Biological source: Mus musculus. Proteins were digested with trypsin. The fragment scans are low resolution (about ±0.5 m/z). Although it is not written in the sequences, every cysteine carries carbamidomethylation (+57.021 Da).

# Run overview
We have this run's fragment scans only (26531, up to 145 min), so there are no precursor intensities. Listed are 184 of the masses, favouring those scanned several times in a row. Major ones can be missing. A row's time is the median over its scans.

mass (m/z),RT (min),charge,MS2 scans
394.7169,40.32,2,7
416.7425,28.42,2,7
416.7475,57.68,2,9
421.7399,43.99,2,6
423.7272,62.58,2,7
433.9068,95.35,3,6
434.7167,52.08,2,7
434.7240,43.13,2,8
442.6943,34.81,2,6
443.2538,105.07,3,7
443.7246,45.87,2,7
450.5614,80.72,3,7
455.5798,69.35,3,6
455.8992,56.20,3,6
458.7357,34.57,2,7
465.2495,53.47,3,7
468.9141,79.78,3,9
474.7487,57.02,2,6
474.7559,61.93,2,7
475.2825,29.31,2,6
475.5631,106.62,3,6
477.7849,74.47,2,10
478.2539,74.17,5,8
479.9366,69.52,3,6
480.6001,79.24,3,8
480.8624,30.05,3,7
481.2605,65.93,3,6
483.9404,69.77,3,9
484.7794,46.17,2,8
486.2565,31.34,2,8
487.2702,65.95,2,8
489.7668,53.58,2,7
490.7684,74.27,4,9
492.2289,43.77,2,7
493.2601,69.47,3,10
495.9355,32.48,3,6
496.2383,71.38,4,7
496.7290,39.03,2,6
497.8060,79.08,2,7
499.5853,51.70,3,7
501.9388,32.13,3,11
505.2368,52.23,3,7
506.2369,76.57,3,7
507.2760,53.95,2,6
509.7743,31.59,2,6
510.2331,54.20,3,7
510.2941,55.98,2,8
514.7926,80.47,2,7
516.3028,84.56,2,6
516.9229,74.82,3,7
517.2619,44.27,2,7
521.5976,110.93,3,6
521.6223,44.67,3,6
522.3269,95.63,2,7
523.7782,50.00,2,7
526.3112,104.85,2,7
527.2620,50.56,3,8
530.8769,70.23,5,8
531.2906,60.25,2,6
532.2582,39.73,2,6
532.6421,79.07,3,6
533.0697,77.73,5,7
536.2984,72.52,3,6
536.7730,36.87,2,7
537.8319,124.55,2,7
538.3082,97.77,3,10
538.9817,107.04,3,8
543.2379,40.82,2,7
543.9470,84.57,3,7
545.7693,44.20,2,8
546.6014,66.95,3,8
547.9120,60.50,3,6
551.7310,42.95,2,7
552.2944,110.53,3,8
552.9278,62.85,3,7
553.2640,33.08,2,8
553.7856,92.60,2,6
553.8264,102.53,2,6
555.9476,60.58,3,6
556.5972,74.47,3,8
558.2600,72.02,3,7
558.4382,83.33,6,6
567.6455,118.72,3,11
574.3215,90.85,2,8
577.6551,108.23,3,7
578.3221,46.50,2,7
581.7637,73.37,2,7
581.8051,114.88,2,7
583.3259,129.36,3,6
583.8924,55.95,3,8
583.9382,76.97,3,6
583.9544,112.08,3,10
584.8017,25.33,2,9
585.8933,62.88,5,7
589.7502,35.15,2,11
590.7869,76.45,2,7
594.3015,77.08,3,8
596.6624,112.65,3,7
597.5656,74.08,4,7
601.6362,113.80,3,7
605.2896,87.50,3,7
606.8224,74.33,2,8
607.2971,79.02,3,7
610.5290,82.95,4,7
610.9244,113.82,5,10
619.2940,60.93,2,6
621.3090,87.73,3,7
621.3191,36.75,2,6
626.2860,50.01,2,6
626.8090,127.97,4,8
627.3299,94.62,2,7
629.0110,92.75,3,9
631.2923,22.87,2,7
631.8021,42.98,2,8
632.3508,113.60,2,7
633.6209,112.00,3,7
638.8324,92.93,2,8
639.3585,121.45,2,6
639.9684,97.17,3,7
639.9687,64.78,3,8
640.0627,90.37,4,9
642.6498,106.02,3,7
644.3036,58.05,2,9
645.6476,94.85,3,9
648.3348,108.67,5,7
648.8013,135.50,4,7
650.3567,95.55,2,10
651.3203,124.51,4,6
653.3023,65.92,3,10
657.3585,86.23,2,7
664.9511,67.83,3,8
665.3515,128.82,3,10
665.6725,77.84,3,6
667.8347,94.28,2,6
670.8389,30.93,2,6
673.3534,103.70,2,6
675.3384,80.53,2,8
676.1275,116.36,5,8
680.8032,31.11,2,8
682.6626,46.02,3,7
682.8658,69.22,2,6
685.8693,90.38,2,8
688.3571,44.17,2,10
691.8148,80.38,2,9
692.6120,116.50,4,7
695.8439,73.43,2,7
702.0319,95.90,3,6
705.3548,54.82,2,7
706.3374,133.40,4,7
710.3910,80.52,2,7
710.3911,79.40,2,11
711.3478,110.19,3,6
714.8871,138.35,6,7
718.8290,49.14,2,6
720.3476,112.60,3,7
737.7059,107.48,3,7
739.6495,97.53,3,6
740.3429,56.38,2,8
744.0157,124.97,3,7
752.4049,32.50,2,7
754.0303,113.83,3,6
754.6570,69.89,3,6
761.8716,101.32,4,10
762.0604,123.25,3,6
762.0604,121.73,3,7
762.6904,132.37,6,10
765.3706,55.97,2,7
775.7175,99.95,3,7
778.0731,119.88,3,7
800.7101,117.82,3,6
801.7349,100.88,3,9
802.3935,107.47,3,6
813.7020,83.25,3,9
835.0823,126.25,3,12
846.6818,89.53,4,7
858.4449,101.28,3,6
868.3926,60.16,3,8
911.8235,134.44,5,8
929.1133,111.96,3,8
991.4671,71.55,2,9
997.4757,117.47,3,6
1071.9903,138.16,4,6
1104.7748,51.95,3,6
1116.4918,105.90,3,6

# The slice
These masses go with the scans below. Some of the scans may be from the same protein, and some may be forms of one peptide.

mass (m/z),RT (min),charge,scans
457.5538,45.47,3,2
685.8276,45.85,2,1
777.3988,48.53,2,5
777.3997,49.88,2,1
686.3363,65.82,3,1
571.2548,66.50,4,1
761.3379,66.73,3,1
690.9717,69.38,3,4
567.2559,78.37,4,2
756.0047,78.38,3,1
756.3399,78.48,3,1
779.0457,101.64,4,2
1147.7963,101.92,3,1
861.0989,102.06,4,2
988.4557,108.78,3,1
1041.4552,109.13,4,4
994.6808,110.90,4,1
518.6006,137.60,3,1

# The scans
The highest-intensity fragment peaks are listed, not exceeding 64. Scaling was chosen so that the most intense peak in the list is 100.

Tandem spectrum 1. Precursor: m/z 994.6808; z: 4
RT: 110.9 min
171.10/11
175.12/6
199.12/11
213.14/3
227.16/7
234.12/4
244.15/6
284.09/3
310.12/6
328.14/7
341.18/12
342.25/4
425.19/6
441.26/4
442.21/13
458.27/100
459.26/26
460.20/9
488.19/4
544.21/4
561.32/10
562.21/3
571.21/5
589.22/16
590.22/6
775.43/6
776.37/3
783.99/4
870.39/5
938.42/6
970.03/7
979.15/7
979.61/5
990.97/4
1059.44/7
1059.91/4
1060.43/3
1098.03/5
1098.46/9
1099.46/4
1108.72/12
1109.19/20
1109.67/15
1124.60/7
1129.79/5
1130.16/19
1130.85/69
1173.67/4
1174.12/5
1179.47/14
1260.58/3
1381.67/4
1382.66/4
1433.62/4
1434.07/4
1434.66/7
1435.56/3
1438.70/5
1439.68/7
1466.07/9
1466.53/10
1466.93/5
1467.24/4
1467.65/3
Peptide call: TPENFPDAGLEM(ox)NYCRNPDGDKGPWCYTTDPSVR
Confidence: 90%
From: Plasminogen (Plg, P20918)
Interpreted peaks: 458.27: y4; 459.26: y4 M+1; 1130.16: y29(3+); 589.22: b5; 442.21: b4; 199.12: b2; 171.10: a2; 561.32: a5; 1098.46: y9; 328.14: b3; 1439.68: b25(2+); 590.22: b5 M+1; 775.43: y7; 425.19: b4-NH3; 175.12: y1; 310.12: b3-H2O; 938.42: y8; 571.21: b5-H2O; 1438.70: y12; 441.26: y4-NH3; 1099.46: y9 M+1; 783.99: y13(2+); 1382.66: y11 M+1; 1381.67: y11; 776.37: y7 M+1

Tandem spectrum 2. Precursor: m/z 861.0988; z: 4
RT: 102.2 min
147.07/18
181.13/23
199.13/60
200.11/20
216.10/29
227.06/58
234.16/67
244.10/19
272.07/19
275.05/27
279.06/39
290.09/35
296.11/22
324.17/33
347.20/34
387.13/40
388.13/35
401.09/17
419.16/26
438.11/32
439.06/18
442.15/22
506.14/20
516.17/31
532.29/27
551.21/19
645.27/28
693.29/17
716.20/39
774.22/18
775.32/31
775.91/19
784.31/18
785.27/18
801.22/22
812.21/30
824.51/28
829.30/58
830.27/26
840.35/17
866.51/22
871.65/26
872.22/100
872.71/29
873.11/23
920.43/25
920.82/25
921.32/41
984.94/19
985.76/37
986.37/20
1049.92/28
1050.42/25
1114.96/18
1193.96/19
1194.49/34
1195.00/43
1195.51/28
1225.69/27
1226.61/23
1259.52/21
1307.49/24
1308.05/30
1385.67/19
Peptide call: YDYCNIPECEEECMYCSGEKYEGKISK
Confidence: 99%
From: Plasminogen (Plg, P20918)
Interpreted peaks: 234.16: y2; 829.30: b6; 279.06: b2; 716.20: b5; 347.20: y3; 775.32: y13(2+); 216.10: y2-H2O; 1049.92: y17(2+); 824.51: y7; 532.29: y5; 1225.69: y11; 830.27: b6 M+1; 920.43: y15(2+); 1307.49: y21(2+); 1226.61: y11 M+1; 442.15: b3; 1385.67: y12; 1193.96: y19(2+); 984.94: y16(2+); 147.07: y1; 693.29: y12(2+); 840.35: y14(2+)

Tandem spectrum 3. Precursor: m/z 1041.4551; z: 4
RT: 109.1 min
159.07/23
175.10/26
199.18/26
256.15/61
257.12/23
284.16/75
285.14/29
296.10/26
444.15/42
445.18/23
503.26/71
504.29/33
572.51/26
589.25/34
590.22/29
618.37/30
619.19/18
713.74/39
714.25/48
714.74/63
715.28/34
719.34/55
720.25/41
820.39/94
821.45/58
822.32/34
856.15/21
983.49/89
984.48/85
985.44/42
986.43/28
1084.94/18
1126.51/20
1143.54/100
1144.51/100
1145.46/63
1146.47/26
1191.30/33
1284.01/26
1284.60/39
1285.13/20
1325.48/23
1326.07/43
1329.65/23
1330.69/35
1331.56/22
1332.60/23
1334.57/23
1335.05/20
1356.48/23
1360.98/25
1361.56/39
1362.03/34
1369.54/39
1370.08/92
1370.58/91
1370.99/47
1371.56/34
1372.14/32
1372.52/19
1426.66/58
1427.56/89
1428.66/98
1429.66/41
Peptide call: TPENFPCKNLEENYCRNPDGETAPWCYTTDSQLR
Confidence: 90%
From: Plasminogen (Plg, P20918)
Interpreted peaks: 1143.54: y9; 820.39: y7; 983.49: y8; 503.26: y4; 821.45: y7 M+1; 1426.66: y11; 719.34: y6; 1369.54: b23(2+); 1330.69: b11; 589.25: b5; 618.37: y5; 175.10: y1; 199.18: b2; 572.51: y9(2+); 1329.65: y10; 159.07: immonium W; 1331.56: b11 M+1; 1126.51: y9-NH3

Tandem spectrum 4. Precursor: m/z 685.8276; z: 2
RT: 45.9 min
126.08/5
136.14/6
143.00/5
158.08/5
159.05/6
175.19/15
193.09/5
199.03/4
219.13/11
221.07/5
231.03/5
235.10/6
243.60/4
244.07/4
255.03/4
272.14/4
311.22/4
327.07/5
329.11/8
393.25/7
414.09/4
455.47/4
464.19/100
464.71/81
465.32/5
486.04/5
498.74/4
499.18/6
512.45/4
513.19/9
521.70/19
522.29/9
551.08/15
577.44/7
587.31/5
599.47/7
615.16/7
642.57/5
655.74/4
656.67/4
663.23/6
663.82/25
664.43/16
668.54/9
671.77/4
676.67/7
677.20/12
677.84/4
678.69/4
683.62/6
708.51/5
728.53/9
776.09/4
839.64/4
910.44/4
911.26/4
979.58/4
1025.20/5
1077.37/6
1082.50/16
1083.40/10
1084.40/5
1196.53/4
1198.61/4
Peptide call: TGIGN(deam)GYRGTMSR
Confidence: 95%
From: Plasminogen (Plg, P20918)
Interpreted peaks: 464.19: y8(2+); 521.70: y9(2+); 664.43: b7; 1082.50: y10-NH3; 175.19: y1; 551.08: y5; 1083.40: y10-NH3 M+1; 329.11: b4; 393.25: y3; 136.14: immonium Y; 159.05: b2; 158.08: y1-NH3; 910.44: y8-NH3; 311.22: b4-H2O; 1196.53: b12; 272.14: b3

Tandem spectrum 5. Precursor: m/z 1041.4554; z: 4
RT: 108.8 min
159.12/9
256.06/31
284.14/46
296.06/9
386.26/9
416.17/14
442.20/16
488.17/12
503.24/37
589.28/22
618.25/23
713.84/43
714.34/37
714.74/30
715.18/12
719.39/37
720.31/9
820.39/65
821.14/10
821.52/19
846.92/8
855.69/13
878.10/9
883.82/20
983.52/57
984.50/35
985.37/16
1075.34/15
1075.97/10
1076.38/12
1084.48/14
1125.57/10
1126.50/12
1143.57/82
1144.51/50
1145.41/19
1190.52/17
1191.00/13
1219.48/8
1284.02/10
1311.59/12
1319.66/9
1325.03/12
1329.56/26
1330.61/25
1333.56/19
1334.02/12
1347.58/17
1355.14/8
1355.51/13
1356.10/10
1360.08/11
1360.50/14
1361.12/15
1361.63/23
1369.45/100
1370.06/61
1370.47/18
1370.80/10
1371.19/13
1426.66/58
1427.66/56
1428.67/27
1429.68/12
Same precursor as scan 3 and at about the same time. Shared peaks include scan 3's y4, y5, y6, y7, y8, y9, y10 and y11.
Peptide call: TPENFPCKNLEENYCRNPDGETAPWCYTTDSQLR
Confidence: 90%
From: Plasminogen (Plg, P20918)
Interpreted peaks: 1369.45: b23(2+); 1143.57: y9; 820.39: y7; 1426.66: y11; 983.52: y8; 1427.66: y11 M+1; 1144.51: y9 M+1; 713.84: y11(2+); 503.24: y4; 719.39: y6; 984.50: y8 M+1; 1329.56: y10; 618.25: y5; 589.28: b5; 1333.56: b22(2+); 442.20: b4; 416.17: y3; 1126.50: y9-NH3; 1311.59: y10-H2O; 1360.08: b23-H2O(2+); 159.12: immonium W; 720.31: y6 M+1

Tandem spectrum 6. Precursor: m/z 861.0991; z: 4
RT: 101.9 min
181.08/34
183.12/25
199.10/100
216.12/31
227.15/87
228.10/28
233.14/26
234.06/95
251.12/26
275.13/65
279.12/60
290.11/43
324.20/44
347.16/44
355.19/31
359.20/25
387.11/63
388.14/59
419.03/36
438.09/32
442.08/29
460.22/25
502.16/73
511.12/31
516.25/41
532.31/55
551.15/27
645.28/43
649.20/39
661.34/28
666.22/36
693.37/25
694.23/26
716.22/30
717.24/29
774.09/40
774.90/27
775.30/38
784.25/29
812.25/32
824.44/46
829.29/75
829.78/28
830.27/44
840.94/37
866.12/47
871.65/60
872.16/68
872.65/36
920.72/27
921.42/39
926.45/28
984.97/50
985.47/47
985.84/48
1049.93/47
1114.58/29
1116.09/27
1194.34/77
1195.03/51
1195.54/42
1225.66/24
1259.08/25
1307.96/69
The same precursor as scan 2 and at about the same time. Shared peaks include scan 2's y5, y7, y11, y12(2+), y15(2+), y16(2+), y17(2+) and y19(2+).
Peptide call: YDYCNIPECEEECMYCSGEKYEGKISK
Confidence: 99%
From: Plasminogen (Plg, P20918)
Interpreted peaks: 234.06: y2; 1194.34: y19(2+); 829.29: b6; 279.12: b2; 532.31: y5; 984.97: y16(2+); 1049.93: y17(2+); 824.44: y7; 347.16: y3; 716.22: b5; 442.08: b3; 661.34: y6; 926.45: b7; 920.72: y15(2+); 251.12: a2; 693.37: y12(2+); 1225.66: y11

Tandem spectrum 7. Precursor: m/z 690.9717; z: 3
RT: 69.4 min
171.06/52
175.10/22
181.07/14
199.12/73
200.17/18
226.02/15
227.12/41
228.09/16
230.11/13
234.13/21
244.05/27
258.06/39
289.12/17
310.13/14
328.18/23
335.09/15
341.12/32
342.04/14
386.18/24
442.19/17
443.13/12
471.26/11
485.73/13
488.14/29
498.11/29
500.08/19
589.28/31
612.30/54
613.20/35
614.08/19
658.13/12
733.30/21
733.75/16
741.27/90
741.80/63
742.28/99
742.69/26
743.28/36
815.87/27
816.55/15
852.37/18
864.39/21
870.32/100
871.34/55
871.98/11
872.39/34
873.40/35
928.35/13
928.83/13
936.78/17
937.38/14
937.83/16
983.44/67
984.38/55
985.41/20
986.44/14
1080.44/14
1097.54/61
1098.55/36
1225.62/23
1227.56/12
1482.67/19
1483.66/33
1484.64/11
Compared with scan 3, this peptide measures about 2091.90 Da lighter. Recurring here: that scan's b2, b5 and y1.
Peptide call: TPENFPCKNLEENYCR
Confidence: 99%
From: Plasminogen (Plg, P20918)
Interpreted peaks: 870.32: y6; 742.28: y11(2+); 741.27: y5; 199.12: b2; 983.44: y7; 1097.54: y8; 871.34: y6 M+1; 612.30: y4; 171.06: a2; 1098.55: y8 M+1; 589.28: b5; 498.11: y3; 488.14: b8(2+); 1225.62: y9; 328.18: b3; 175.10: y1; 733.30: y11-NH3(2+) or y11-H2O(2+); 1482.67: y11; 852.37: y6-H2O; 442.19: b4; 936.78: y14(2+); 335.09: y2; 310.13: b3-H2O; 181.07: b2-H2O; 1080.44: y8-NH3

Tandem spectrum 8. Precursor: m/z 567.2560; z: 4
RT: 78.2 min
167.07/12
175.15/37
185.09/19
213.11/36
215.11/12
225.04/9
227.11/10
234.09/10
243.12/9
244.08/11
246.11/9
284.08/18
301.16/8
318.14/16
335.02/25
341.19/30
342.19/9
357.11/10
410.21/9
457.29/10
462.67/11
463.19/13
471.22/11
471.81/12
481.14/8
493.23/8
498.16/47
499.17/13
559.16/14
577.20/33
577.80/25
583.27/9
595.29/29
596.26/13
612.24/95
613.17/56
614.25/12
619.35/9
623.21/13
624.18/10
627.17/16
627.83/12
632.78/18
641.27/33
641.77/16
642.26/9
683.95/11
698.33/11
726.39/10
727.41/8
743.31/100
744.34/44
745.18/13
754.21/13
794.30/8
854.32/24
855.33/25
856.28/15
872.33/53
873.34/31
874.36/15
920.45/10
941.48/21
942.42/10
Peptide call: HSKTPENFPDAGLEMNYCR
Confidence: 99%
From: Plasminogen (Plg, P20918)
Interpreted peaks: 743.31: y5; 612.24: y4; 872.33: y6; 498.16: y3; 744.34: y5 M+1; 175.15: y1; 641.27: b12(2+); 577.20: b10(2+); 873.34: y6 M+1; 855.33: y6-NH3; 335.02: y2; 854.32: y6-H2O; 941.48: b8; 318.14: y2-NH3; 856.28: y6-NH3 M+1; 499.17: y3 M+1; 698.33: b13(2+) or b18(3+); 471.22: b8(2+); 942.42: b8 M+1; 225.04: b2; 493.23: y7(2+); 794.30: b7 or y13(2+); 481.14: y3-NH3

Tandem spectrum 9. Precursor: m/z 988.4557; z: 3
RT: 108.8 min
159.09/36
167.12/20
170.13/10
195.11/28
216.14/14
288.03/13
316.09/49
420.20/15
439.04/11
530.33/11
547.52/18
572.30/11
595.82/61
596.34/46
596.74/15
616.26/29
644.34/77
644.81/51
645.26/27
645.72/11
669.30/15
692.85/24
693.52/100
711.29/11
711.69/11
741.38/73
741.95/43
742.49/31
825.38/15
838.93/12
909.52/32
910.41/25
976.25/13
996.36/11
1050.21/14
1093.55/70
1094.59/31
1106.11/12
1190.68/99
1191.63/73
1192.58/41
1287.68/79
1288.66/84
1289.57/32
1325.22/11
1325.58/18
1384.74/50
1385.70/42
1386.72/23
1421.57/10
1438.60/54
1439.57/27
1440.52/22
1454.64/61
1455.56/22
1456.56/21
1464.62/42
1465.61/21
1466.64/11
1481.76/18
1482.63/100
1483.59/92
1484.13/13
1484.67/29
Peptide call: WEYCDIPRCTTPPPPPSPTYQCLK
Confidence: 90%
From: Plasminogen (Plg, P20918)
Interpreted peaks: 1482.63: b11; 1190.68: y10; 1483.59: b11 M+1; 1287.68: y11; 644.34: y11(2+); 1191.63: y10 M+1; 741.38: y13(2+); 1093.55: y9; 595.82: y10(2+); 1384.74: y12; 316.09: b2; 1464.62: b11-H2O; 1385.70: y12 M+1; 159.09: immonium W; 909.52: y7; 1094.59: y9 M+1; 692.85: y12(2+); 1481.76: y13; 547.52: y9(2+); 420.20: y3; 838.93: b13(2+); 530.33: y4-H2O; 711.29: y5

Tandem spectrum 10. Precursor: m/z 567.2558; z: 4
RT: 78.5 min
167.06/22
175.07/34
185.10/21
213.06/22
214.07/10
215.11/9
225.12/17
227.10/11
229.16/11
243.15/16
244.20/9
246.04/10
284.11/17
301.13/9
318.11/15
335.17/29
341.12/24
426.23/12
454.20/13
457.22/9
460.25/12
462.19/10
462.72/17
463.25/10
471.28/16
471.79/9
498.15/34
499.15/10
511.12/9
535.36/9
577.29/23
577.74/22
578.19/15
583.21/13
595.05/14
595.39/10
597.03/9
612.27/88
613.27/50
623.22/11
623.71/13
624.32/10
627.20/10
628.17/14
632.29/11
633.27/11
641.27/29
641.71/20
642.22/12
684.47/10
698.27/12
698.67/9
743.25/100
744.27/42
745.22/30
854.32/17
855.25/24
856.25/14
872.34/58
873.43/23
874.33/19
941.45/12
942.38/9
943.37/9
The same precursor as scan 8 and at about the same time. Shared peaks include scan 8's b10(2+), b12(2+), y1, y2, y3, y4, y5 and y6.
Peptide call: HSKTPENFPDAGLEMNYCR
Confidence: 99%
From: Plasminogen (Plg, P20918)
Interpreted peaks: 743.25: y5; 612.27: y4; 872.34: y6; 744.27: y5 M+1; 498.15: y3; 175.07: y1; 641.27: b12(2+); 335.17: y2; 873.43: y6 M+1; 577.29: b10(2+); 225.12: b2; 854.32: y6-H2O; 471.28: b8(2+); 318.11: y2-NH3; 454.20: b4; 426.23: a4; 941.45: b8; 499.15: y3 M+1

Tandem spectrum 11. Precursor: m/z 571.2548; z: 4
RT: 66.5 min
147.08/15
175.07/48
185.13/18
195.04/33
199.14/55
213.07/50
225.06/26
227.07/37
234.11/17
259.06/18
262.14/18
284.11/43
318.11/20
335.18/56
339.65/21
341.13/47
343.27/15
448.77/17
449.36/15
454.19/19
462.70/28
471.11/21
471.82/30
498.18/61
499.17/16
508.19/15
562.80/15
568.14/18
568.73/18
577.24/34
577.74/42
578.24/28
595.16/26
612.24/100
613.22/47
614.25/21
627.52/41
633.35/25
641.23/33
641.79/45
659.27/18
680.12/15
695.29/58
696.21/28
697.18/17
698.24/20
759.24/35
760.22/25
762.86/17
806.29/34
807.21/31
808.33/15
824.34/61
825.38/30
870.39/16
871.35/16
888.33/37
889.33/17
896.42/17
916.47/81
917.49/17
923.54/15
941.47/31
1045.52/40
Against scan 8, the neutral mass is about 16.00 Da heavier. Shared peaks include that scan's b2, b8, y1, y2, y3 and y4. Moved by the same mass: scan 8's y5 to 759.24, y6 to 888.33.
Peptide call: HSKTPENFPDAGLEM(ox)NYCR
Confidence: 99%
From: Plasminogen (Plg, P20918)
Interpreted peaks: 612.24: y4; 498.18: y3; 335.18: y2; 175.07: y1; 613.22: y4 M+1; 641.79: b12(2+); 577.74: b10(2+); 888.33: y6; 759.24: y5; 941.47: b8; 225.06: b2; 318.11: y2-NH3; 454.19: b4; 889.33: y6 M+1; 762.86: b14(2+); 870.39: y6-H2O; 499.17: y3 M+1

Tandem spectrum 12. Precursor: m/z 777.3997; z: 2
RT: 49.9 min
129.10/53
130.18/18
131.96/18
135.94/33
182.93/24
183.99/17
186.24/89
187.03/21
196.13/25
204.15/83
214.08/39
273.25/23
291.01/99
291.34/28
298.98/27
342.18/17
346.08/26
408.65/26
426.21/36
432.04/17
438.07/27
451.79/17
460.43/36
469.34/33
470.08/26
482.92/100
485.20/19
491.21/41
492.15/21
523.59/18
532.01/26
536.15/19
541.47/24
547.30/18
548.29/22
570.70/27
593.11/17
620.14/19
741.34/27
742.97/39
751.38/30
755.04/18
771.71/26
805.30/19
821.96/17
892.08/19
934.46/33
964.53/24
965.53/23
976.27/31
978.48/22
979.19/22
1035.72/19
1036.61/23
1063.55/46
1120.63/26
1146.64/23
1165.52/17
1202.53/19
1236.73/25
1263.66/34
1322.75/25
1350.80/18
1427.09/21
Peptide call: GENYRGTVSVTVSGK
Confidence: 90%
From: Plasminogen (Plg, P20918)
Interpreted peaks: 482.92: b9(2+); 291.01: y3; 186.24: y2-H2O; 204.15: y2; 129.10: y1-H2O; 1063.55: b10; 491.21: y5; 1263.66: b12; 934.46: y10; 135.94: immonium Y; 1236.73: y12-NH3; 964.53: b9; 273.25: a3 or y3-H2O; 1146.64: b11-H2O; 620.14: b5; 1350.80: b13 or y13-NH3

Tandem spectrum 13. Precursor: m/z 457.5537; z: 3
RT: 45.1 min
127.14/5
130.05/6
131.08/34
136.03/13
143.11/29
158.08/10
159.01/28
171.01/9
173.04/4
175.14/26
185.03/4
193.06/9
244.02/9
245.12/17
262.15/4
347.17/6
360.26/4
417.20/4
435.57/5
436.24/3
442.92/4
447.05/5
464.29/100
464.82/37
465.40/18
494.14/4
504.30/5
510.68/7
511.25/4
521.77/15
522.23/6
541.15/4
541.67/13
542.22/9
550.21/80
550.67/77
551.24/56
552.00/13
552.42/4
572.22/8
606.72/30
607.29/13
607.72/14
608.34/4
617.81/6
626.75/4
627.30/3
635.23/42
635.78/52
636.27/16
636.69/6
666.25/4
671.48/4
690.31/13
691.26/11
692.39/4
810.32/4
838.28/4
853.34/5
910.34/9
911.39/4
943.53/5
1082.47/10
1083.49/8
The same neutral mass as scan 4, in a different charge state. Shared peaks include scan 4's b2, y1, y8(2+) and y9(2+).
Peptide call: TGIGN(deam)GYRGTMSR
Confidence: 90%
From: Plasminogen (Plg, P20918)
Interpreted peaks: 464.29: y8(2+); 550.21: y10(2+); 635.78: y12(2+); 131.08: a2; 606.72: y11(2+); 159.01: b2; 175.14: y1; 245.12: y2-NH3; 521.77: y9(2+); 136.03: immonium Y; 690.31: y6-NH3; 1082.47: y10-NH3; 158.08: y1-NH3; 910.34: y8-NH3; 244.02: a3 or y2-H2O; 1083.49: y10-NH3 M+1; 853.34: y7-NH3; 911.39: y8-NH3 M+1; 494.14: y4; 262.15: y2

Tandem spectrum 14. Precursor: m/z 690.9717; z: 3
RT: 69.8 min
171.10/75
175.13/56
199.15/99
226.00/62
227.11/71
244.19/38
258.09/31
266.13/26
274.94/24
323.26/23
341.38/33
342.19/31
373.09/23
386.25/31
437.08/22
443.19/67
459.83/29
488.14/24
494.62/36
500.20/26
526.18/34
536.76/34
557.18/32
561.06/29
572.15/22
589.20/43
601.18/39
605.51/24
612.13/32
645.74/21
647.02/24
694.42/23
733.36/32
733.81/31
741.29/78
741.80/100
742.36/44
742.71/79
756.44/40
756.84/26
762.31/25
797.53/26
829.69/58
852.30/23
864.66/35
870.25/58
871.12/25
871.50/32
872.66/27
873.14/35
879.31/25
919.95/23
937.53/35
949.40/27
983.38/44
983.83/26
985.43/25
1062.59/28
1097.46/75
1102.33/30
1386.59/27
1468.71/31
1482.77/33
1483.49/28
Same precursor as scan 7 and at about the same time. The peaks in common include scan 7's y1, y4, y5, y6, y7, y8, y11 and y11(2+).
Peptide call: TPENFPCKNLEENYCR
Confidence: 99%
From: Plasminogen (Plg, P20918)
Interpreted peaks: 741.80: y11(2+); 199.15: b2; 741.29: y5; 171.10: a2; 1097.46: y8; 870.25: y6; 175.13: y1; 983.38: y7; 589.20: b5; 601.18: b10(2+); 1482.77: y11; 612.13: y4; 871.12: y6 M+1; 985.43: y15(2+); 488.14: b8(2+); 852.30: y6-H2O; 572.15: b5-NH3

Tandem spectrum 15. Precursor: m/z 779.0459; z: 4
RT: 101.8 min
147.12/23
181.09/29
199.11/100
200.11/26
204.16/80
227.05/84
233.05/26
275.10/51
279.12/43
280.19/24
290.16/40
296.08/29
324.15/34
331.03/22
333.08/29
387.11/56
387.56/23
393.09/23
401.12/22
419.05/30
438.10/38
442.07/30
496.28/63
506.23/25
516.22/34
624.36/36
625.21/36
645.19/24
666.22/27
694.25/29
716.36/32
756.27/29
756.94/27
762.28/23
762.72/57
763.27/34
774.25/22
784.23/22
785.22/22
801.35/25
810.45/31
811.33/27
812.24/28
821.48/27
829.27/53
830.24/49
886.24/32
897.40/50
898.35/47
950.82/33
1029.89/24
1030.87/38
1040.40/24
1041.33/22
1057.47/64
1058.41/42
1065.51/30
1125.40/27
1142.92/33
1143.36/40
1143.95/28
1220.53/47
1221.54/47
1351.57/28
Compared with scan 2, this peptide measures about 328.21 Da lighter. Recurring here: that scan's b2, b3, b5, b6 and y1. Moved by the same mass, divided by the ion's charge: that scan's y5 to 204.16 (y2 here), y7 to 496.28 (y4 here), y11 to 897.40 (y8 here), y12 to 1057.47 (y9 here), y15(2+) to 756.27 (y12(2+) here).
Peptide call: YDYCNIPECEEECMYCSGEKYEGK
Confidence: 99%
From: Plasminogen (Plg, P20918)
Interpreted peaks: 204.16: y2; 1057.47: y9; 496.28: y4; 829.27: b6; 897.40: y8; 1220.53: y10; 279.12: b2; 1058.41: y9 M+1; 624.36: y5; 1142.92: y18(2+); 716.36: b5; 810.45: y7; 442.07: b3; 756.27: y12(2+); 333.08: y3; 1351.57: y11; 801.35: a6; 1029.89: y16(2+); 1040.40: y9-NH3; 762.28: y18(3+); 147.12: y1

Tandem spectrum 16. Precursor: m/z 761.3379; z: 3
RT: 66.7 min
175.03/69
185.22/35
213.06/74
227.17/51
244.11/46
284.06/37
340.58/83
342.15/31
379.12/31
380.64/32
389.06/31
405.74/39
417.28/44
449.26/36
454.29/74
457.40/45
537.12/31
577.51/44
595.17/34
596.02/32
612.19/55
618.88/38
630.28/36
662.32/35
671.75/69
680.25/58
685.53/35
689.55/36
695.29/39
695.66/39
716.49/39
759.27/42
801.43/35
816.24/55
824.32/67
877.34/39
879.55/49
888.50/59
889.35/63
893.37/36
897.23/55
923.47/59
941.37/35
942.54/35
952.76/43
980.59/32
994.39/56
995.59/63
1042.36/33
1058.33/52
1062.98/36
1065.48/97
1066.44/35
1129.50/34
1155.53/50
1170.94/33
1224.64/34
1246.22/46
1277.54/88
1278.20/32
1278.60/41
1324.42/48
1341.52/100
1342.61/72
The same neutral mass as scan 11, in a different charge state and at about the same time. The peaks in common include scan 11's b8, b10(2+), y1, y4 and y5.
Peptide call: HSKTPENFPDAGLEM(ox)NYCR
Confidence: 99%
From: Plasminogen (Plg, P20918)
Interpreted peaks: 1341.52: y11; 340.58: b6(2+); 1342.61: y11 M+1; 671.75: y11(2+); 175.03: y1; 680.25: b6; 612.19: y4; 1058.33: y8; 577.51: b10(2+); 759.27: y5; 893.37: b16(2+); 941.37: b8; 1129.50: y9

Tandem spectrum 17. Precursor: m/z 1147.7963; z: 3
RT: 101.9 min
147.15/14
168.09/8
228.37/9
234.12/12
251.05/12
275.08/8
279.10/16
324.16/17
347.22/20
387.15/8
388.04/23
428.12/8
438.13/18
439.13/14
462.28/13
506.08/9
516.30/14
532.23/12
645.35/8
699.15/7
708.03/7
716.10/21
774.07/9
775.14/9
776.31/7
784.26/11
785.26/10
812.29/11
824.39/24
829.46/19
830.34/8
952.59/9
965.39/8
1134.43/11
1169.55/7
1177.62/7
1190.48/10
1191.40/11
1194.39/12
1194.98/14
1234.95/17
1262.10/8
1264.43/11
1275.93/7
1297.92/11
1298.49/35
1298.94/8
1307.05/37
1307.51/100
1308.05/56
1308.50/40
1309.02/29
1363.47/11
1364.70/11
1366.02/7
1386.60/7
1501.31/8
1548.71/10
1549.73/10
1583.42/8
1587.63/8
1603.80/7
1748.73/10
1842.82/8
The same neutral mass as scan 6, at another charge and at about the same time. Shared peaks include scan 6's b2, b5, y2, y3, y5, y7 and y19(2+).
Peptide call: YDYCNIPECEEECMYCSGEKYEGKISK
Confidence: 90%
From: Plasminogen (Plg, P20918)
Interpreted peaks: 1307.51: y21(2+); 1298.49: y21-H2O(2+) or y21-NH3(2+); 824.39: y7; 716.10: b5; 347.22: y3; 279.10: b2; 147.15: y1; 234.12: y2; 1194.39: y19(2+); 532.23: y5; 251.05: a2; 1363.47: y22(2+); 812.29: b6-NH3; 1548.71: y13; 1549.73: y13 M+1; 952.59: y8; 699.15: b5-NH3

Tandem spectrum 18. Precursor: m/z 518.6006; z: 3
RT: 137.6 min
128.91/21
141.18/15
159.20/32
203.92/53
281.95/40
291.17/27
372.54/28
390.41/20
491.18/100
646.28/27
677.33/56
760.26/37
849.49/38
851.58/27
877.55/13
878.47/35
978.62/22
The same neutral mass as scan 12, at another charge, but 88 min later. Recurring here: scan 12's y2, y3 and y5.
Peptide call: GENYRGTVSVTVSGK
Confidence: 90%
From: Plasminogen (Plg, P20918)
Interpreted peaks: 491.18: y5; 677.33: b6 or y7; 203.92: y2; 159.20: a2; 291.17: y3; 390.41: y4; 877.55: y9 or b8

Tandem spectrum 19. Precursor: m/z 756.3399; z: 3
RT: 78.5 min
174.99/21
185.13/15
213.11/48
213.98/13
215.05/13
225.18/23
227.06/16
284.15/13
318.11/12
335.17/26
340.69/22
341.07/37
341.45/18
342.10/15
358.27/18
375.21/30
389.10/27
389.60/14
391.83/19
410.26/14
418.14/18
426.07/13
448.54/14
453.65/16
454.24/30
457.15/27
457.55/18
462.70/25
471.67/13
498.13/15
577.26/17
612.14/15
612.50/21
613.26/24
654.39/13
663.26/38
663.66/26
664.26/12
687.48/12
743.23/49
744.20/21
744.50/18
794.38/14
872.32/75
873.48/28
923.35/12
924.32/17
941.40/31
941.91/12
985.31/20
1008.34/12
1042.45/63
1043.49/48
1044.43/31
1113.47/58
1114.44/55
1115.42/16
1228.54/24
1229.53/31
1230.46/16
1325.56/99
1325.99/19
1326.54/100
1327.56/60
Peptide call: HSKTPENFPDAGLEMNYCR picked at isotope +1
Confidence: 99%
From: Plasminogen (Plg, P20918)
Interpreted peaks: 1325.56: y11; 872.32: y6; 1042.45: y8; 1113.47: y9; 743.23: y5; 1043.49: y8 M+1; 663.26: y11(2+); 941.40: b8; 454.24: b4; 873.48: y6 M+1; 335.17: y2; 1228.54: y10; 613.26: b11(2+); 225.18: b2; 340.69: b6(2+); 174.99: y1; 744.20: y5 M+1; 985.31: y7; 577.26: b10(2+); 924.32: b8-NH3; 498.13: y3; 612.14: y4; 794.38: b7; 654.39: y11-H2O(2+); 923.35: b8-H2O; 318.11: y2-NH3

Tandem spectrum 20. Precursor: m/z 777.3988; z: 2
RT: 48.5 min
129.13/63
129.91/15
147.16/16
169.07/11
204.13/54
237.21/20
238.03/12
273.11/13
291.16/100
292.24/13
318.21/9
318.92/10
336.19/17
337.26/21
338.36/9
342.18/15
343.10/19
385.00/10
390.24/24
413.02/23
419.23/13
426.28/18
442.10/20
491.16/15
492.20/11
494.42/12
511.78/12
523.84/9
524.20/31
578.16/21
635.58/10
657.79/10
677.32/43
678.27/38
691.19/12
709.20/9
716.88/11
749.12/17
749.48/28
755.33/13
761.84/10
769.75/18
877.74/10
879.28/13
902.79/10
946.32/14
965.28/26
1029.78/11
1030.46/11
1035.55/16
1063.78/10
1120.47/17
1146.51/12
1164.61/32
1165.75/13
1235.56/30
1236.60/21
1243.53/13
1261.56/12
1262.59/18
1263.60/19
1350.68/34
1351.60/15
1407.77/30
Same precursor as scan 12. The peaks in common include that scan's b12, y2, y3 and y5.
Peptide call: GENYRGTVSVTVSGK
Confidence: 99%
From: Plasminogen (Plg, P20918)
Interpreted peaks: 291.16: y3; 129.13: y1-H2O; 204.13: y2; 677.32: b6 or y7; 1350.68: b13; 1164.61: b11; 1407.77: b14; 390.24: y4; 1263.60: b12; 749.12: y14(2+); 1035.55: a10; 147.16: y1; 491.16: y5; 1351.60: b13 M+1; 273.11: a3; 1165.75: b11 M+1; 1146.51: b11-H2O; 169.07: b2-H2O

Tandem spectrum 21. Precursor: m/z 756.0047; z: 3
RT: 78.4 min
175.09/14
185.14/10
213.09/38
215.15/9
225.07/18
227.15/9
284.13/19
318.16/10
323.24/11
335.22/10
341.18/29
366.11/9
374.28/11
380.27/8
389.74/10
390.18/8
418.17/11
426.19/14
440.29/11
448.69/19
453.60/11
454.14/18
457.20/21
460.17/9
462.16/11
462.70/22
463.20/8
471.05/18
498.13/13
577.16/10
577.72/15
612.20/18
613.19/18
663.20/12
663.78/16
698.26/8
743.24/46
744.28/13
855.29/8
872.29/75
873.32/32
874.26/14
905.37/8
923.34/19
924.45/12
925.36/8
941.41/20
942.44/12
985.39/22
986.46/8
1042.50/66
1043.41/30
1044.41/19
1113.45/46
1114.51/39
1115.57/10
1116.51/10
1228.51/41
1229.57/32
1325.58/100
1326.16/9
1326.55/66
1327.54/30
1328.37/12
Same neutral mass as scan 10, at another charge and at about the same time. The peaks in common include scan 10's b4, b8, b10(2+), y1, y3, y4, y5 and y6.
Peptide call: HSKTPENFPDAGLEMNYCR
Confidence: 99%
From: Plasminogen (Plg, P20918)
Interpreted peaks: 1325.58: y11; 872.29: y6; 1042.50: y8; 1113.45: y9; 743.24: y5; 1228.51: y10; 1114.51: y9 M+1; 873.32: y6 M+1; 1229.57: y10 M+1; 1043.41: y8 M+1; 985.39: y7; 941.41: b8; 923.34: b8-H2O; 612.20: y4; 454.14: b4; 225.07: b2; 577.72: b10(2+); 426.19: a4; 175.09: y1; 498.13: y3; 744.28: y5 M+1; 942.44: b8 M+1; 663.20: y11(2+) or b6-NH3; 924.45: b8-H2O M+1; 335.22: y2 or b3-H2O; 986.46: y7 M+1; 698.26: b18(3+) or b13(2+); 855.29: y6-NH3

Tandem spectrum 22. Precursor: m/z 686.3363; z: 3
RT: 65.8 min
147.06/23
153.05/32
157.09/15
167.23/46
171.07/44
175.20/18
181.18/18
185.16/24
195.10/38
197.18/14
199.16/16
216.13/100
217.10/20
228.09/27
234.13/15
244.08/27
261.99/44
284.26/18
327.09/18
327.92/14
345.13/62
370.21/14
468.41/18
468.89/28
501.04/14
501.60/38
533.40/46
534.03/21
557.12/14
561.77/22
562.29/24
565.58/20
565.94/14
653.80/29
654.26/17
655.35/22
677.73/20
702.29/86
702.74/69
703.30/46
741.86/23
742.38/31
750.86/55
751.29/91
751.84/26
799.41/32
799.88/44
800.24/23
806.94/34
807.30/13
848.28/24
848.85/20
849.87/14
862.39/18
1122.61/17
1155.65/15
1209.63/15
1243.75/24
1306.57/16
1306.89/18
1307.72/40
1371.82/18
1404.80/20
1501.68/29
Peptide call: CTTPPPPPSPTYQCLKGR
Confidence: 90%
From: Plasminogen (Plg, P20918)
Interpreted peaks: 751.29: b7; 702.29: y12(2+); 345.13: b3-H2O; 750.86: y13(2+); 533.40: y14(3+); 261.99: b2; 799.88: y14(2+); 653.80: y11(2+); 244.08: b2-H2O; 848.28: b8; 741.86: y13-H2O(2+); 561.77: y9(2+); 565.58: y15(3+); 175.20: y1; 468.41: b9(2+); 1122.61: y9; 654.26: b6; 1306.57: y11; 234.13: a2; 1209.63: y10; 157.09: y1-H2O; 557.12: b5; 501.04: y13(3+)

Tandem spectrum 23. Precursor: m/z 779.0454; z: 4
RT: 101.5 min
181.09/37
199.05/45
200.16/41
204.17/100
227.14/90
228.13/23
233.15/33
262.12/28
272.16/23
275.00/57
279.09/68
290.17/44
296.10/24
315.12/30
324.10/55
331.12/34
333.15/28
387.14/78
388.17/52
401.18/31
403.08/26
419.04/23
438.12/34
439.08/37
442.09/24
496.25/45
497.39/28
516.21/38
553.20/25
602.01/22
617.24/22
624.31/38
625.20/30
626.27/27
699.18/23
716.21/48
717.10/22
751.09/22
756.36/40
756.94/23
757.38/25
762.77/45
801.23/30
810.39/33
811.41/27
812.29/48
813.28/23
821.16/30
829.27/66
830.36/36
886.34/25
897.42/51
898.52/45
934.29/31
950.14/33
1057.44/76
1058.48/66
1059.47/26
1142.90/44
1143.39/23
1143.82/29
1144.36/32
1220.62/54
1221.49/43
The same precursor as scan 15 and at about the same time. Recurring here: that scan's y4, y5, y7, y8, y9, y10, y12(2+) and y18(2+).
Peptide call: YDYCNIPECEEECMYCSGEKYEGK
Confidence: 99%
From: Plasminogen (Plg, P20918)
Interpreted peaks: 204.17: y2; 1057.44: y9; 279.09: b2; 829.27: b6; 1220.62: y10; 897.42: y8; 716.21: b5; 496.25: y4; 1142.90: y18(2+); 1221.49: y10 M+1; 756.36: y12(2+); 624.31: y5; 830.36: b6 M+1; 950.14: y15(2+); 810.39: y7; 821.16: y13(2+); 333.15: y3; 442.09: b3; 699.18: b5-NH3; 717.10: b5 M+1

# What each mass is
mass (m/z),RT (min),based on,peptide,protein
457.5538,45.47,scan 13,TGIGN(deam)GYRGTMSR,Plg
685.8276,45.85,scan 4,TGIGN(deam)GYRGTMSR,Plg
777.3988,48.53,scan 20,GENYRGTVSVTVSGK,Plg
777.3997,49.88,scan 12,GENYRGTVSVTVSGK,Plg
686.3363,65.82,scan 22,CTTPPPPPSPTYQCLKGR,Plg
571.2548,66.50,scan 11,HSKTPENFPDAGLEM(ox)NYCR,Plg
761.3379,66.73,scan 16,HSKTPENFPDAGLEM(ox)NYCR,Plg
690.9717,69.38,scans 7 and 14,TPENFPCKNLEENYCR,Plg
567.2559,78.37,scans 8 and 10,HSKTPENFPDAGLEMNYCR,Plg
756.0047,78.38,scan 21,HSKTPENFPDAGLEMNYCR,Plg
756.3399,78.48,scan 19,HSKTPENFPDAGLEMNYCR picked at isotope +1,Plg
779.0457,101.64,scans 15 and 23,YDYCNIPECEEECMYCSGEKYEGK,Plg
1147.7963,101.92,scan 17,YDYCNIPECEEECMYCSGEKYEGKISK,Plg
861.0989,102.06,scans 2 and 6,YDYCNIPECEEECMYCSGEKYEGKISK,Plg
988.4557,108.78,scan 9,WEYCDIPRCTTPPPPPSPTYQCLK,Plg
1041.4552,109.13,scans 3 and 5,TPENFPCKNLEENYCRNPDGETAPWCYTTDSQLR,Plg
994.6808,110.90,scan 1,TPENFPDAGLEM(ox)NYCRNPDGDKGPWCYTTDPSVR,Plg
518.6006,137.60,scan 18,GENYRGTVSVTVSGK,Plg

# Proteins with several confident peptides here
- Scans 1, 2, 3, 4, 5, 6, 7, 8, 9, 10, 11, 12, 13, 14, 15, 16, 17, 18, 19, 20, 21, 22 and 23: 10 peptides of Plasminogen (Plg, P20918). These scans cover residues 105-117, 173-199, 254-294, 310-343 and 409-445 of its 812 residues.